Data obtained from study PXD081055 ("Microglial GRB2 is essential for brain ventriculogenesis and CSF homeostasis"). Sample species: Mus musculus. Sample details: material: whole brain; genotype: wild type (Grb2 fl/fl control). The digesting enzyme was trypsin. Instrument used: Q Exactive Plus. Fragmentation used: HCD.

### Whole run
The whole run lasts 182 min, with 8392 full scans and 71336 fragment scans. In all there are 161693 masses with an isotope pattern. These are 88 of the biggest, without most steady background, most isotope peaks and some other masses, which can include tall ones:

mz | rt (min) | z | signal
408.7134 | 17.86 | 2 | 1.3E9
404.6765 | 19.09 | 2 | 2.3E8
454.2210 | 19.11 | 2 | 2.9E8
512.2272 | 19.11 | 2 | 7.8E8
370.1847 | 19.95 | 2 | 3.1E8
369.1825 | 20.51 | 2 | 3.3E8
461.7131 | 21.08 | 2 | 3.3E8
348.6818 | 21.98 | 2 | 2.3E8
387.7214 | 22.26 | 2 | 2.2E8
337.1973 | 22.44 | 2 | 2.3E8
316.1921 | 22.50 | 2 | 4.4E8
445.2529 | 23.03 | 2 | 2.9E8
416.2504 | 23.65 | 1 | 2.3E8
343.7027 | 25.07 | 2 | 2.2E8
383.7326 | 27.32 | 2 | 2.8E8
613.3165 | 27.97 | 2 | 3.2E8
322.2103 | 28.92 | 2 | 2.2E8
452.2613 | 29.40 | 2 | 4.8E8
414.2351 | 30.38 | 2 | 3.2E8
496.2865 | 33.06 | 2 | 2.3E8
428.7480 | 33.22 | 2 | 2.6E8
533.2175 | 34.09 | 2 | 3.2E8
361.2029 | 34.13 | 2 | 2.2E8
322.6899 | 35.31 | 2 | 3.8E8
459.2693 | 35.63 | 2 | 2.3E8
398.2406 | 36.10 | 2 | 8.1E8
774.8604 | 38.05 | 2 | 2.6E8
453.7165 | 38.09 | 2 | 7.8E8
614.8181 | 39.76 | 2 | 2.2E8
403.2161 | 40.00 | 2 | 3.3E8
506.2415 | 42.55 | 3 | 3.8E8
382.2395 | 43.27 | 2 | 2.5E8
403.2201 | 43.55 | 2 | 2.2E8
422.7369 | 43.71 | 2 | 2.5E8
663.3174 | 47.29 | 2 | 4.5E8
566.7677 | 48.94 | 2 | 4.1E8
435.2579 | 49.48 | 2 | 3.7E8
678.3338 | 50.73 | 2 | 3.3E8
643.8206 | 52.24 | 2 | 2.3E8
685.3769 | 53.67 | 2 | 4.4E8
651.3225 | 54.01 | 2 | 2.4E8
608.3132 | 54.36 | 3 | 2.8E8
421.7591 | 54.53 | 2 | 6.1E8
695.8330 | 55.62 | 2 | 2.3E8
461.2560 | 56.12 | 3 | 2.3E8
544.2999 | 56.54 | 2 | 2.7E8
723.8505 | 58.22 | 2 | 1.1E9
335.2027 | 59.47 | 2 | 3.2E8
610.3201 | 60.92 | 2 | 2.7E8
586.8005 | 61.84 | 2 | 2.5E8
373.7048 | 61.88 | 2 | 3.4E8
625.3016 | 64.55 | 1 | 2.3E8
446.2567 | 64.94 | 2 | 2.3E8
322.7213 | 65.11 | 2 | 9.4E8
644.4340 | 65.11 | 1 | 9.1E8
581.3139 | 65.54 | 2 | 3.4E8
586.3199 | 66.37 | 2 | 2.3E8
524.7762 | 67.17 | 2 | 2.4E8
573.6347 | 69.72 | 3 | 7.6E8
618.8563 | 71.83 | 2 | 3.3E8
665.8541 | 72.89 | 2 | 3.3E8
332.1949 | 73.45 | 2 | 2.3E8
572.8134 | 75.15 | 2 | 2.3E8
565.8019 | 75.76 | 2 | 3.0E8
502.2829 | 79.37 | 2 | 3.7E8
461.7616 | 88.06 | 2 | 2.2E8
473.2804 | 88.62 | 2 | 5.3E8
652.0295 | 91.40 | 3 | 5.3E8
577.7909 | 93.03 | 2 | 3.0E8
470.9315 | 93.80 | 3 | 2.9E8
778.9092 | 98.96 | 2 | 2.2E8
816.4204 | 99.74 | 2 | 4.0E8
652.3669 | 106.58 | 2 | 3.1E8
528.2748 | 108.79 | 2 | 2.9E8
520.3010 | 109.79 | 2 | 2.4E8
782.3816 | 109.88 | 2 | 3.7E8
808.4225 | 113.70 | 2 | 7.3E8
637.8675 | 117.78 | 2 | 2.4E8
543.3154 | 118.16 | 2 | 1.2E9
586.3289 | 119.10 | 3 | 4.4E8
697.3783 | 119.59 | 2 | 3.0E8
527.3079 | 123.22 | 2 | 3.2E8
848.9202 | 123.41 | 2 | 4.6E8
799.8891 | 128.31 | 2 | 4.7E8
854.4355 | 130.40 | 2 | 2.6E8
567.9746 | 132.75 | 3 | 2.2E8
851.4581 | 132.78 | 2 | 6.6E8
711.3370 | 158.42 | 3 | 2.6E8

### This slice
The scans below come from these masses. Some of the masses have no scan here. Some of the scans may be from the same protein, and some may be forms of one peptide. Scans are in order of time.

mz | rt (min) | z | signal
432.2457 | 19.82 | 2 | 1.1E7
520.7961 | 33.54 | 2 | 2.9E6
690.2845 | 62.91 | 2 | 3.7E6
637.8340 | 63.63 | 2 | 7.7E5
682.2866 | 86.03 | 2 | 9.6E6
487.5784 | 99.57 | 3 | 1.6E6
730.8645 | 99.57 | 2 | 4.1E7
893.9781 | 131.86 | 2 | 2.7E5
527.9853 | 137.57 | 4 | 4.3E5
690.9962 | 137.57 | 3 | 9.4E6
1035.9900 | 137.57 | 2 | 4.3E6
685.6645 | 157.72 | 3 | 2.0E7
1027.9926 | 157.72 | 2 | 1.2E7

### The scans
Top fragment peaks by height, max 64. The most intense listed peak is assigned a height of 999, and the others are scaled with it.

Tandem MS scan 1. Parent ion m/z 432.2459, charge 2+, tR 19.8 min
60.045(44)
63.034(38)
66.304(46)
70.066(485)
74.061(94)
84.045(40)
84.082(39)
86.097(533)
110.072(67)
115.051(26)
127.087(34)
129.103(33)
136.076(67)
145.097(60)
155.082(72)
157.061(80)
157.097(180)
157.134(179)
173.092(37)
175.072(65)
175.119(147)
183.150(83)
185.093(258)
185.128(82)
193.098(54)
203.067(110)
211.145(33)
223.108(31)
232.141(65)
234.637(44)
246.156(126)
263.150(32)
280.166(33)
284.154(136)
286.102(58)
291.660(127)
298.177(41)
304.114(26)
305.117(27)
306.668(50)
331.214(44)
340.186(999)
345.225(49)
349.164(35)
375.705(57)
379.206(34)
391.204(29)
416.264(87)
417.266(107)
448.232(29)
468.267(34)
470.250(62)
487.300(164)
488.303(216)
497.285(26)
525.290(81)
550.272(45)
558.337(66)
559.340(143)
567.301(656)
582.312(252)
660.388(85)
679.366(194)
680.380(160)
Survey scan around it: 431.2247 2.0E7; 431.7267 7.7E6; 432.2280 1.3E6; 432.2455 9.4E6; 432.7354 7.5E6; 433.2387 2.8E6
Fragment assignments:
y1 +R: 175.119
y2 +G: 232.141
y4 +HV: 468.267
y4(2+): 234.637
y5 +G: 525.290
y5(2+): 263.150
y6 +G: 582.312
y6(2+): 291.660
y7 +P: 679.366
y7(2+): 340.186
y8(2+) +A: 375.705
b2 +LA: 185.128
a2: 157.134
internal GG: 115.051
internal PG-CO: 127.087
internal VG-CO: 129.103
internal PG: 155.082
internal VG: 157.097
internal PGGH: 349.164
internal PGGHV: 448.232
immonium P: 70.066
immonium L/I: 86.097
immonium H: 110.072
Shortlist:
#1 LAPGGHVGR (confidence 0.99)
From: Large ribosomal subunit protein uL4 (Rpl4, Q9D8E6)

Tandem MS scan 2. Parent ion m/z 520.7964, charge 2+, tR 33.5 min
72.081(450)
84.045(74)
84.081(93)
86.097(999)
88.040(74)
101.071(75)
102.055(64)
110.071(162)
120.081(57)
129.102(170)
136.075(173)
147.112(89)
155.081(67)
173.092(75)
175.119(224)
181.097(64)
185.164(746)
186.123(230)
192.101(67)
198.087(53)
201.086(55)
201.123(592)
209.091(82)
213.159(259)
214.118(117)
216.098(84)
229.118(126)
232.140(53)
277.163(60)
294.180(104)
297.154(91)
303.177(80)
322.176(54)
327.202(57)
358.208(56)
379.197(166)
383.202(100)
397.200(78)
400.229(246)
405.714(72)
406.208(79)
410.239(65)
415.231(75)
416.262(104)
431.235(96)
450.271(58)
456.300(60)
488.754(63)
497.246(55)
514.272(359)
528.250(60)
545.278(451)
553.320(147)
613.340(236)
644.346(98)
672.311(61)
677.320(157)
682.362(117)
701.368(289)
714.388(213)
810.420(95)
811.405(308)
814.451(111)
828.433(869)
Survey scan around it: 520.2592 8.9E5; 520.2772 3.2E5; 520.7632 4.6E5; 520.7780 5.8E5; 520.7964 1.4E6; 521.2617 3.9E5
Fragment assignments:
y1 +R: 175.119
y3 +GA: 303.177
y4 +P: 400.229
y5 +N: 514.272
y6 +V: 613.340
y7 +T: 714.388
y8 +N: 828.433
b2 +LV: 213.159
b3 +N: 327.202
y4-NH3: 383.202
y5-NH3: 497.246
y8-H2O: 810.420
y8-NH3: 811.405
y8-H2O(2+): 405.714
y8-NH3(2+): 406.208
b4-H2O: 410.239
a2: 185.164
internal PG: 155.081
internal VN-CO: 186.123
internal NT-H2O: 198.087
internal TV: 201.123
internal VN: 214.118
internal NT: 216.098
immonium V: 72.081
immonium L/I: 86.097
Shortlist:
#1 LVNTVNPGAR (confidence 0.99)
From: Regulator of nonsense transcripts 1 (Upf1, Q9EPU0)

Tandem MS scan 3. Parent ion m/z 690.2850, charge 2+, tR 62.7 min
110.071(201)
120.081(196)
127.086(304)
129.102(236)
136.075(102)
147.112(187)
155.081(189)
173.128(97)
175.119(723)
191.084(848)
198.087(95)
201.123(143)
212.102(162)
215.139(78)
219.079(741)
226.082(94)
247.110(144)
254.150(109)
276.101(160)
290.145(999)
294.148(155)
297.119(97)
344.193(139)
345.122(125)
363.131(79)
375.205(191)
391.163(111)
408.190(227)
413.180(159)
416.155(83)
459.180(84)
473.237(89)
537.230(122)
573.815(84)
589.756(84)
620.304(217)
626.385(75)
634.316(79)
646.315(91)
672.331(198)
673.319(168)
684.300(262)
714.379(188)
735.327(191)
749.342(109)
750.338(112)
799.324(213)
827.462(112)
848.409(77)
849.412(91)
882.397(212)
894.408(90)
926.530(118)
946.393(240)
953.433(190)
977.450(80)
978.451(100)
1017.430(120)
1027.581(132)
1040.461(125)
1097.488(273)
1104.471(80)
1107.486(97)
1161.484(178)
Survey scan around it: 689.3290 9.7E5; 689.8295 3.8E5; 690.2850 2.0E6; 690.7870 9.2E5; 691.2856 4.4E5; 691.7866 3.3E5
Fragment assignments:
y1 +K: 147.112
y2 +M[Oxidation]: 294.148
y3 +N: 408.190
y4 +E: 537.230
y5 +F: 684.300
y6 +D: 799.324
y7 +F: 946.393
y8 +A: 1017.430
y9 +S: 1104.471
y10 +G: 1161.484
b2 +M[Oxidation]A: 219.079
b3 +G: 276.101
b4 +S: 363.131
y1-H2O: 129.102
y3-CH4SO: 344.193
y3-NH3: 391.163
y4-CH4SO: 473.237
y5-CH4SO: 620.304
y6-CH4SO: 735.327
y7-CH4SO: 882.397
y8-CH4SO: 953.433
y9-CH4SO: 1040.461
y10-CH4SO: 1097.488
b2-CH4SO: 155.081
b3-CH4SO: 212.102
b4-H2O: 345.122
b5-H2O: 416.155
a2: 191.084
immonium F: 120.081
Shortlist:
#1 M[Oxidation]AGSAFDFENM[Oxidation]K (confidence 0.99)
From: Rab GDP dissociation inhibitor alpha (Gdi1, P50396)

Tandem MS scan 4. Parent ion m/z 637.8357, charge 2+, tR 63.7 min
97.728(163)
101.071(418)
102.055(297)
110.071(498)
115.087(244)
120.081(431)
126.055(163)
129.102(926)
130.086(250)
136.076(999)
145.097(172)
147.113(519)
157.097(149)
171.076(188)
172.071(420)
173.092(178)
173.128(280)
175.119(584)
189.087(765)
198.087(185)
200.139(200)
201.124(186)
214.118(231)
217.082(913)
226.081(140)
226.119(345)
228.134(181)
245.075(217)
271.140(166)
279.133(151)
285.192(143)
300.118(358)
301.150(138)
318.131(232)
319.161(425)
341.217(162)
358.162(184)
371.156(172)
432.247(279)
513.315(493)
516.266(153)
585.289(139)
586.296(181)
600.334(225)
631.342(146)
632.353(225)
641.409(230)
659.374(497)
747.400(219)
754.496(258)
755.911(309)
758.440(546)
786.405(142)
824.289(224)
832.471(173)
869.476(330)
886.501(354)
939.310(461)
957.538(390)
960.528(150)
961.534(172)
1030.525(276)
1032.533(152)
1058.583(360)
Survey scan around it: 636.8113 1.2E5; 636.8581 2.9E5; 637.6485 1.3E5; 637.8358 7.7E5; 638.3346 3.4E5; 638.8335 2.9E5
Fragment assignments:
y1 +K: 147.113
y3 +GD: 319.161
y4 +L: 432.247
y6 +NL: 659.374
y7 +V: 758.440
y8 +Q: 886.501
y9 +A: 957.538
y10 +T: 1058.583
b2 +SE: 217.082
b3 +T: 318.131
y1-H2O: 129.102
y1-NH3: 130.086
y3-H2O: 301.150
y8-NH3: 869.476
b3-H2O: 300.118
b4-H2O: 371.156
a2: 189.087
internal NLL: 341.217
immonium Q: 101.071
immonium E: 102.055
Shortlist:
#1 SETAQVNLLGDK (confidence 0.99)
From: Peptide-N(4)-(N-acetyl-beta-glucosaminyl)asparagine amidase (Ngly1, Q9JI78)
Further peaks fit a co-eluting peptide: EDLYLKPIQR (2+, m/z 637.86): y1 175.119, b2 245.075, b3 358.162, y4 513.315, y5 641.409, y6 754.496

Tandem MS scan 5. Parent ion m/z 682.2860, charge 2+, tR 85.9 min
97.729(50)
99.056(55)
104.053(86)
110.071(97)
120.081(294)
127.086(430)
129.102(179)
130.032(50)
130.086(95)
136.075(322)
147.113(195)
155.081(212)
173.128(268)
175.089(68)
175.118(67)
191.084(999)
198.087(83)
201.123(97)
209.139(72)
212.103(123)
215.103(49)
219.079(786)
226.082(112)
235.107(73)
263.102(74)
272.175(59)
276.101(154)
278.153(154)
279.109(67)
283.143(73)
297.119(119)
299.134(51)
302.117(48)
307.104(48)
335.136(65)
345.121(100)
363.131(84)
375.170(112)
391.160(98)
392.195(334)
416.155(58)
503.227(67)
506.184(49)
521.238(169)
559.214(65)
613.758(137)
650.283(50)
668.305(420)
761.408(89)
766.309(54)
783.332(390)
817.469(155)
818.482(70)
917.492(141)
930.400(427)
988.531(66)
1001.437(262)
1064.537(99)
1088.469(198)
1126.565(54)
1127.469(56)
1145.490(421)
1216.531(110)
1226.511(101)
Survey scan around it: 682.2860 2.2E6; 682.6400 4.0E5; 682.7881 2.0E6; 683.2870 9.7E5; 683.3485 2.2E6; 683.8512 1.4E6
Against scan 3, this peptide measures about 16.00 Da lighter. The peaks in common include that scan's b2, b3, b4 and y1. Shifted by that mass: scan 3's y2 to 278.153, y3 to 392.195, y4 to 521.238, y5 to 668.305, y6 to 783.332.
Fragment assignments:
y1 +K: 147.113
y2 +M: 278.153
y3 +N: 392.195
y4 +E: 521.238
y5 +F: 668.305
y6 +D: 783.332
y7 +F: 930.400
y8 +A: 1001.437
y9 +S: 1088.469
y10 +G: 1145.490
y11 +A: 1216.531
b2 +M[Oxidation]A: 219.079
b3 +G: 276.101
b4 +S: 363.131
y1-H2O: 129.102
y1-NH3: 130.086
y3-NH3: 375.170
y4-H2O: 503.227
y6-NH3: 766.309
b2-CH4SO: 155.081
b3-CH4SO: 212.103
b4-CH4SO: 299.134
b4-H2O: 345.121
b5-H2O: 416.155
a2: 191.084
a4: 335.136
parent-CH4SO(2+): 650.283
internal FD-CO: 235.107
internal FD: 263.102
internal FEN: 391.160
internal DFEN: 506.184
immonium M: 104.053
immonium F: 120.081
Shortlist:
#1 M[Oxidation]AGSAFDFENMK (confidence 0.99)
From: Rab GDP dissociation inhibitor alpha (Gdi1, P50396)

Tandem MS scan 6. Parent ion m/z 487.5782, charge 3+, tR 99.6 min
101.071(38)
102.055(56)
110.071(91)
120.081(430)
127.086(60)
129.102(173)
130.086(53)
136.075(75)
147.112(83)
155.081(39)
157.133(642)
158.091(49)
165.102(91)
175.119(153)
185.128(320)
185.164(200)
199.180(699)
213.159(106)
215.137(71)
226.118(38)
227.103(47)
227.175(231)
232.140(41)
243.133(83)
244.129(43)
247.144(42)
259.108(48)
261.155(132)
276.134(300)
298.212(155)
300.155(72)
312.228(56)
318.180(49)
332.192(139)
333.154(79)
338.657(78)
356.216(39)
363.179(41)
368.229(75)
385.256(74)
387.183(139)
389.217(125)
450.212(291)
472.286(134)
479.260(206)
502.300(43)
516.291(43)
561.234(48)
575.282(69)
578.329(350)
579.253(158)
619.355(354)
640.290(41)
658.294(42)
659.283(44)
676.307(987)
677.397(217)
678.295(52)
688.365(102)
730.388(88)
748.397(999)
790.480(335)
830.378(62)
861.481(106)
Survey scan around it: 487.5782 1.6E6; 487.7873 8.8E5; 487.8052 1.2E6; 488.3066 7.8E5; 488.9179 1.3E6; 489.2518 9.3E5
Fragment assignments:
y1 +R: 175.119
y2 +G: 232.140
y3 +M: 363.179
y4 +S: 450.212
y5 +E: 579.253
y6 +P: 676.307
y6(2+): 338.657
y7(2+) +P: 387.183
y8 +G: 830.378
b2 +FQ: 276.134
b3 +I: 389.217
b4 +L: 502.300
b6 +EG: 688.365
y1-NH3: 158.091
y6-H2O: 658.294
y6-NH3: 659.283
b2-NH3: 259.108
internal LEG: 300.155
internal ILE: 356.216
immonium Q: 101.071
immonium E: 102.055
immonium F: 120.081
Shortlist:
#1 FQILEGPPESMGR (confidence 0.99)
From: Rab GDP dissociation inhibitor alpha (Gdi1, P50396)
Further peaks fit a co-eluting peptide: AILVVFANK (2+, m/z 487.81): y1 147.112, b2 185.128, y2 261.155, b3 298.212, y3 332.192, y4 479.260, y5 578.329, y6 677.397, y7 790.480

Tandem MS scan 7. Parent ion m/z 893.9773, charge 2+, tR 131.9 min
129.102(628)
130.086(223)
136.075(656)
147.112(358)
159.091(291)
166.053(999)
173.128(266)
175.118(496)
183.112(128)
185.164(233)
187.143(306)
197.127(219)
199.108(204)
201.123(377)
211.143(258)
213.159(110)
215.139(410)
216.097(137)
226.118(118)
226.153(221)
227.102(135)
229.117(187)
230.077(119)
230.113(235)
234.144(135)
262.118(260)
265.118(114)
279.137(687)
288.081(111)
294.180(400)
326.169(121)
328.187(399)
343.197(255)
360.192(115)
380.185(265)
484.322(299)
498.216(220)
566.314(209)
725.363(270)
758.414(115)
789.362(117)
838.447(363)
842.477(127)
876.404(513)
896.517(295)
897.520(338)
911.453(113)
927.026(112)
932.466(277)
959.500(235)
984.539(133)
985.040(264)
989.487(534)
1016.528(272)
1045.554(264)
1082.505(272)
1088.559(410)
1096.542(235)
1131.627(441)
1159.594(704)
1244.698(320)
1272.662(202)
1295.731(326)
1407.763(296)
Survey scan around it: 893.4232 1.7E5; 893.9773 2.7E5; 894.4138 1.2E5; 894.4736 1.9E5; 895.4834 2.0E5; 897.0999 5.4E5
Fragment assignments:
y1 +M[Oxidation]: 166.053
y2 +L: 279.137
y3 +T: 380.185
b2 +LP: 211.143
b7: 838.447
b10 +PPV: 1131.627
b10(2+): 566.314
b11 +L: 1244.698
b12 +Y: 1407.763
y2-CH4SO: 215.139
internal PPV: 294.180
internal PKPELC[Carbamidomethyl]: 725.363
immonium Y: 136.075
Shortlist:
#1 LPKPELC[Carbamidomethyl]PPVLYTLM[Oxidation] (confidence 0.98)
From: Protein-tyrosine kinase 2-beta (Ptk2b, Q9QVP9)

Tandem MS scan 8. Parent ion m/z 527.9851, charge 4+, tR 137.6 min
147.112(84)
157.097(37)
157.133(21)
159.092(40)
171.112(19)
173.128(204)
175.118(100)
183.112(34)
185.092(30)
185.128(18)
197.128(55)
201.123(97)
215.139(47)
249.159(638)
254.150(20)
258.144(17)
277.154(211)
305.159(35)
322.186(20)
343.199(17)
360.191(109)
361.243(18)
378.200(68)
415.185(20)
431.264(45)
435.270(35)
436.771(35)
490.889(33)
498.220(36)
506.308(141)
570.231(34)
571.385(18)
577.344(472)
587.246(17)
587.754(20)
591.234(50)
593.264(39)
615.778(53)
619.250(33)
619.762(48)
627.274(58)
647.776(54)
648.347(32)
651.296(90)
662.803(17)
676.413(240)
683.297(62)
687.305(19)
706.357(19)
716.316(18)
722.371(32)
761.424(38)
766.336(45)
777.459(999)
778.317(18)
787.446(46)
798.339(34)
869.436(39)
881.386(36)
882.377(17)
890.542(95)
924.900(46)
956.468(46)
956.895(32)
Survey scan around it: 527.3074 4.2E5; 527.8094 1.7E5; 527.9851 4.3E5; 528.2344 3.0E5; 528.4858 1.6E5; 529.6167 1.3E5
Fragment assignments:
y1 +K: 147.112
y10(2+): 591.234
y11(2+) +L: 647.776
y12(2+) +A: 683.297
y14(2+) +TE: 798.339
y17(2+) +STE: 956.895
b2 +VP: 197.128
y11-CH4SO(2+): 615.778
y12-CH4SO(2+): 651.296
y14-CH4SO(2+): 766.336
y17-CH4SO(2+): 924.900
Shortlist:
#1 VPSTETEALASNLM[Oxidation]GMFEK + a calcium ion in place of two protons (+37.947 Da) (site open) (confidence 0.20)
#2 VPSTETEALASNLMGM[Oxidation]FEK and a calcium ion in place of two protons (+37.947 Da), position not fixed by the fragments (confidence 0.15)
From: Rab GDP dissociation inhibitor alpha (Gdi1, P50396), if the peptide is right

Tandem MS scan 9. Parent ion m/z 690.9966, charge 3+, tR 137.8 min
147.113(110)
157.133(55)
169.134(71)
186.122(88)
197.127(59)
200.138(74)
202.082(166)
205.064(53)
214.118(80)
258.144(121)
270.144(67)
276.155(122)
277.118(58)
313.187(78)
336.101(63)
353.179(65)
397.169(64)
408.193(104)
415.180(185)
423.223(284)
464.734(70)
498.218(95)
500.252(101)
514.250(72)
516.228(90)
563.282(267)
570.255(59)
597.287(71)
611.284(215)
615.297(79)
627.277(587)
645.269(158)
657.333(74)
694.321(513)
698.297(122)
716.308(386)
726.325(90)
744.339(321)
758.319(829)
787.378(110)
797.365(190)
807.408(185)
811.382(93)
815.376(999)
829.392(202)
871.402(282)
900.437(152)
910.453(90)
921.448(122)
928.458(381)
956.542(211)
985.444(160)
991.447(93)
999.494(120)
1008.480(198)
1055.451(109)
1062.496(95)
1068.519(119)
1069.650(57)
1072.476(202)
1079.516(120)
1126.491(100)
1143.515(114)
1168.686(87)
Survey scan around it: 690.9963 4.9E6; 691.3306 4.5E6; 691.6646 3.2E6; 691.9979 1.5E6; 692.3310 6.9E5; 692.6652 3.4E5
Fragment assignments:
y1 +K: 147.113
y2 +E: 276.155
y3 +F: 423.223
y4 +M[Oxidation]: 570.255
y5 +G: 627.277
y6 +M: 758.319
y7 +L: 871.402
y8 +N: 985.444
y9 +S: 1072.476
y10 +A: 1143.515
b2 +VP: 197.127
b5 +STE: 514.250
b6 +T: 615.297
b7 +E: 744.339
b8 +A: 815.376
b9 +L: 928.458
b10 +A: 999.494
y2-H2O: 258.144
y4-NH3(2+): 277.118
y5-CH4SO: 563.282
y6-CH4SO: 694.321
y7-CH4SO: 807.408
y8-CH4SO: 921.448
y9-CH4SO: 1008.480
y9-NH3: 1055.451
y10-CH4SO: 1079.516
y10-NH3: 1126.491
b6-H2O: 597.287
b7-H2O: 726.325
b8-H2O: 797.365
b9-H2O: 910.453
b11-H2O: 1068.519
a2: 169.134
a8: 787.378
internal SN: 202.082
internal GM[Oxidation]: 205.064
internal MGM[Oxidation]: 336.101
internal PSTE: 415.180
internal PSTET: 516.228
internal PSTETE: 645.269
Shortlist:
#1 VPSTETEALASNLMGM[Oxidation]FEK (confidence 0.90)
#2 VPSTETEALASNLM[Oxidation]GMFEK (confidence 0.05)
From: Rab GDP dissociation inhibitor alpha (Gdi1, P50396)

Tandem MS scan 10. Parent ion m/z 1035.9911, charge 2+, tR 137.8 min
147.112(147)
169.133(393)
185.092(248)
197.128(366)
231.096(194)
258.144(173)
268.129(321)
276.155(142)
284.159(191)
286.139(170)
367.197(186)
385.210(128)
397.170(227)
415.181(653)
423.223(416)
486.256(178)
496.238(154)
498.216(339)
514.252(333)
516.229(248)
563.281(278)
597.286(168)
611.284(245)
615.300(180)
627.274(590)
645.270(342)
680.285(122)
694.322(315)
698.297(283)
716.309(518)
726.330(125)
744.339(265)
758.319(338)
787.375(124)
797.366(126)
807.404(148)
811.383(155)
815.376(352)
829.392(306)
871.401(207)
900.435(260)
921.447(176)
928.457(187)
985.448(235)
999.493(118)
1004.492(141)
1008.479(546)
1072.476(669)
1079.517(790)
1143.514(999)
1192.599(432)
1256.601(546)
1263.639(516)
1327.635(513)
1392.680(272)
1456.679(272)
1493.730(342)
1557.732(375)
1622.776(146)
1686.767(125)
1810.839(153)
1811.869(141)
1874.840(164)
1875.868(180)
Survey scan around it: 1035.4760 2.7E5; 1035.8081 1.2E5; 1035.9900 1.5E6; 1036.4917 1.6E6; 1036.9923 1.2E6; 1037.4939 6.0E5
The same neutral mass as scan 9, at another charge and at about the same time. A modification may sit on another residue here, which would move the fragments between the two sites. The peaks in common include scan 9's y1, y2, y3, y6, y7, y8, y9 and y10.
Fragment assignments:
y1 +K: 147.112
y2 +E: 276.155
y3 +F: 423.223
y5 +GM: 611.284
y6 +M[Oxidation]: 758.319
y7 +L: 871.401
y8 +N: 985.448
y9 +S: 1072.476
y10 +A: 1143.514
y11 +L: 1256.601
y12 +A: 1327.635
y13 +E: 1456.679
y14 +T: 1557.732
y15 +E: 1686.767
y17 +ST: 1874.840
b2 +VP: 197.128
b3 +S: 284.159
b4 +T: 385.210
b5 +E: 514.252
b6 +T: 615.300
b7 +E: 744.339
b8 +A: 815.376
b9 +L: 928.457
b10 +A: 999.493
y2-H2O: 258.144
y6-CH4SO: 694.322
y7-CH4SO: 807.404
y8-CH4SO: 921.447
y9-CH4SO: 1008.479
y10-CH4SO: 1079.517
y11-CH4SO: 1192.599
y12-CH4SO: 1263.639
y13-CH4SO: 1392.680
y14-CH4SO: 1493.730
y15-CH4SO: 1622.776
y17-CH4SO: 1810.839
b4-H2O: 367.197
b5-H2O: 496.238
b6-H2O: 597.286
b7-H2O: 726.330
b8-H2O: 797.366
a2: 169.133
a5: 486.256
a8: 787.375
internal PS: 185.092
internal TE: 231.096
internal PST-H2O: 268.129
internal PST: 286.139
internal PSTE: 415.181
internal PSTET: 516.229
internal PSTETE: 645.270
Shortlist:
#1 VPSTETEALASNLM[Oxidation]GMFEK (confidence 0.60)
#2 VPSTETEALASNLMGM[Oxidation]FEK (confidence 0.40)
From: Rab GDP dissociation inhibitor alpha (Gdi1, P50396)

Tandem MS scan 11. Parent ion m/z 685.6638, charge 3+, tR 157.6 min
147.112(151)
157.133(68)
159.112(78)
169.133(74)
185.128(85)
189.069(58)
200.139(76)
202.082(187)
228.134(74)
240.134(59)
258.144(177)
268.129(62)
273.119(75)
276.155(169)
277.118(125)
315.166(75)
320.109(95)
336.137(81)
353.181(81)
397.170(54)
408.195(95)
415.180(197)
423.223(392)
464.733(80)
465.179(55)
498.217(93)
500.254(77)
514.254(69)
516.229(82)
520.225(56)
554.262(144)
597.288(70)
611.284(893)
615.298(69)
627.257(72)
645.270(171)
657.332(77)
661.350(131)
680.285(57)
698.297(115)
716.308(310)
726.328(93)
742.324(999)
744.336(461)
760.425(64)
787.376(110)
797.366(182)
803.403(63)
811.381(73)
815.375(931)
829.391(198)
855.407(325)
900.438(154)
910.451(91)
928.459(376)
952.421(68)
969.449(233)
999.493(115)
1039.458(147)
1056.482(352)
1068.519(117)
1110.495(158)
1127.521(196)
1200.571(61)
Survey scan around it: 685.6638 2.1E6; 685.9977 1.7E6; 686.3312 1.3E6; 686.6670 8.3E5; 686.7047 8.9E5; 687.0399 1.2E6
Compared with scan 9, this peptide measures about 16.00 Da lighter. Shared peaks include scan 9's b6, b7, b8, b9, b10, y1, y2 and y3. Moved by the same mass: scan 9's y4 to 554.262, y5 to 611.284, y6 to 742.324, y7 to 855.407, y8 to 969.449.
Fragment assignments:
y1 +K: 147.112
y2 +E: 276.155
y3 +F: 423.223
y4 +M: 554.262
y5 +G: 611.284
y6 +M: 742.324
y7 +L: 855.407
y8 +N: 969.449
y9 +S: 1056.482
y10 +A: 1127.521
b5: 514.254
b6 +T: 615.298
b7 +E: 744.336
b8 +A: 815.375
b9 +L: 928.459
b10 +A: 999.493
b12 +SN: 1200.571
y2-H2O: 258.144
y8-NH3: 952.421
y9-NH3: 1039.458
y10-NH3: 1110.495
b6-H2O: 597.288
b7-H2O: 726.328
b8-H2O: 797.366
b9-H2O: 910.451
b11-H2O: 1068.519
a2: 169.133
a8: 787.376
internal AL-CO: 157.133
internal AL: 185.128
internal MG: 189.069
internal NL-CO: 200.139
internal SN: 202.082
internal NL: 228.134
internal ASN: 273.119
internal FE: 277.118
internal SNL: 315.166
internal MGM: 320.109
internal GMF: 336.137
internal PSTE: 415.180
internal GMFE: 465.179
internal PSTET: 516.229
internal PSTETE: 645.270
Shortlist:
#1 VPSTETEALASNLMGMFEK (confidence 0.95)
#2 PVSTETEALASNLMGMFEK (confidence 0.05)
From: Rab GDP dissociation inhibitor alpha (Gdi1, P50396)

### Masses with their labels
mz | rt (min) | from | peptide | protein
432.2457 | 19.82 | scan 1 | LAPGGHVGR | Rpl4
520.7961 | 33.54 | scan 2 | LVNTVNPGAR | Upf1
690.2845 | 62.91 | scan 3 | M[Oxidation]AGSAFDFENM[Oxidation]K | Gdi1
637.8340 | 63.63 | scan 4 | SETAQVNLLGDK | Ngly1
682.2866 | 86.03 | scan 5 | M[Oxidation]AGSAFDFENMK | Gdi1
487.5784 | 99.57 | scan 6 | FQILEGPPESMGR | Gdi1
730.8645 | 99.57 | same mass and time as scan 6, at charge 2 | FQILEGPPESMGR | Gdi1
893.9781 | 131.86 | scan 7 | LPKPELC[Carbamidomethyl]PPVLYTLM[Oxidation] | Ptk2b
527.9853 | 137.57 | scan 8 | VPSTETEALASNLM[Oxidation]GMFEK with a calcium ion in place of two protons (+37.947 Da); the site is not settled (only a guess) | Gdi1, if the peptide is right
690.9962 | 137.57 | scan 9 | VPSTETEALASNLMGM[Oxidation]FEK (site uncertain) | Gdi1
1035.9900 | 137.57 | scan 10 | VPSTETEALASNLM[Oxidation]GMFEK (site uncertain) | Gdi1
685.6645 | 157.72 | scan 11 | VPSTETEALASNLMGMFEK | Gdi1
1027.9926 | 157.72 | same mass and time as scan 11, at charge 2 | VPSTETEALASNLMGMFEK | Gdi1

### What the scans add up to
- Scans 3, 5, 6, 9, 10 and 11: 3 peptides of Rab GDP dissociation inhibitor alpha (Gdi1, P50396). These scans cover residues 56-68, 119-137 and 424-435 of its 447 residues. Scan 8 may belong here too.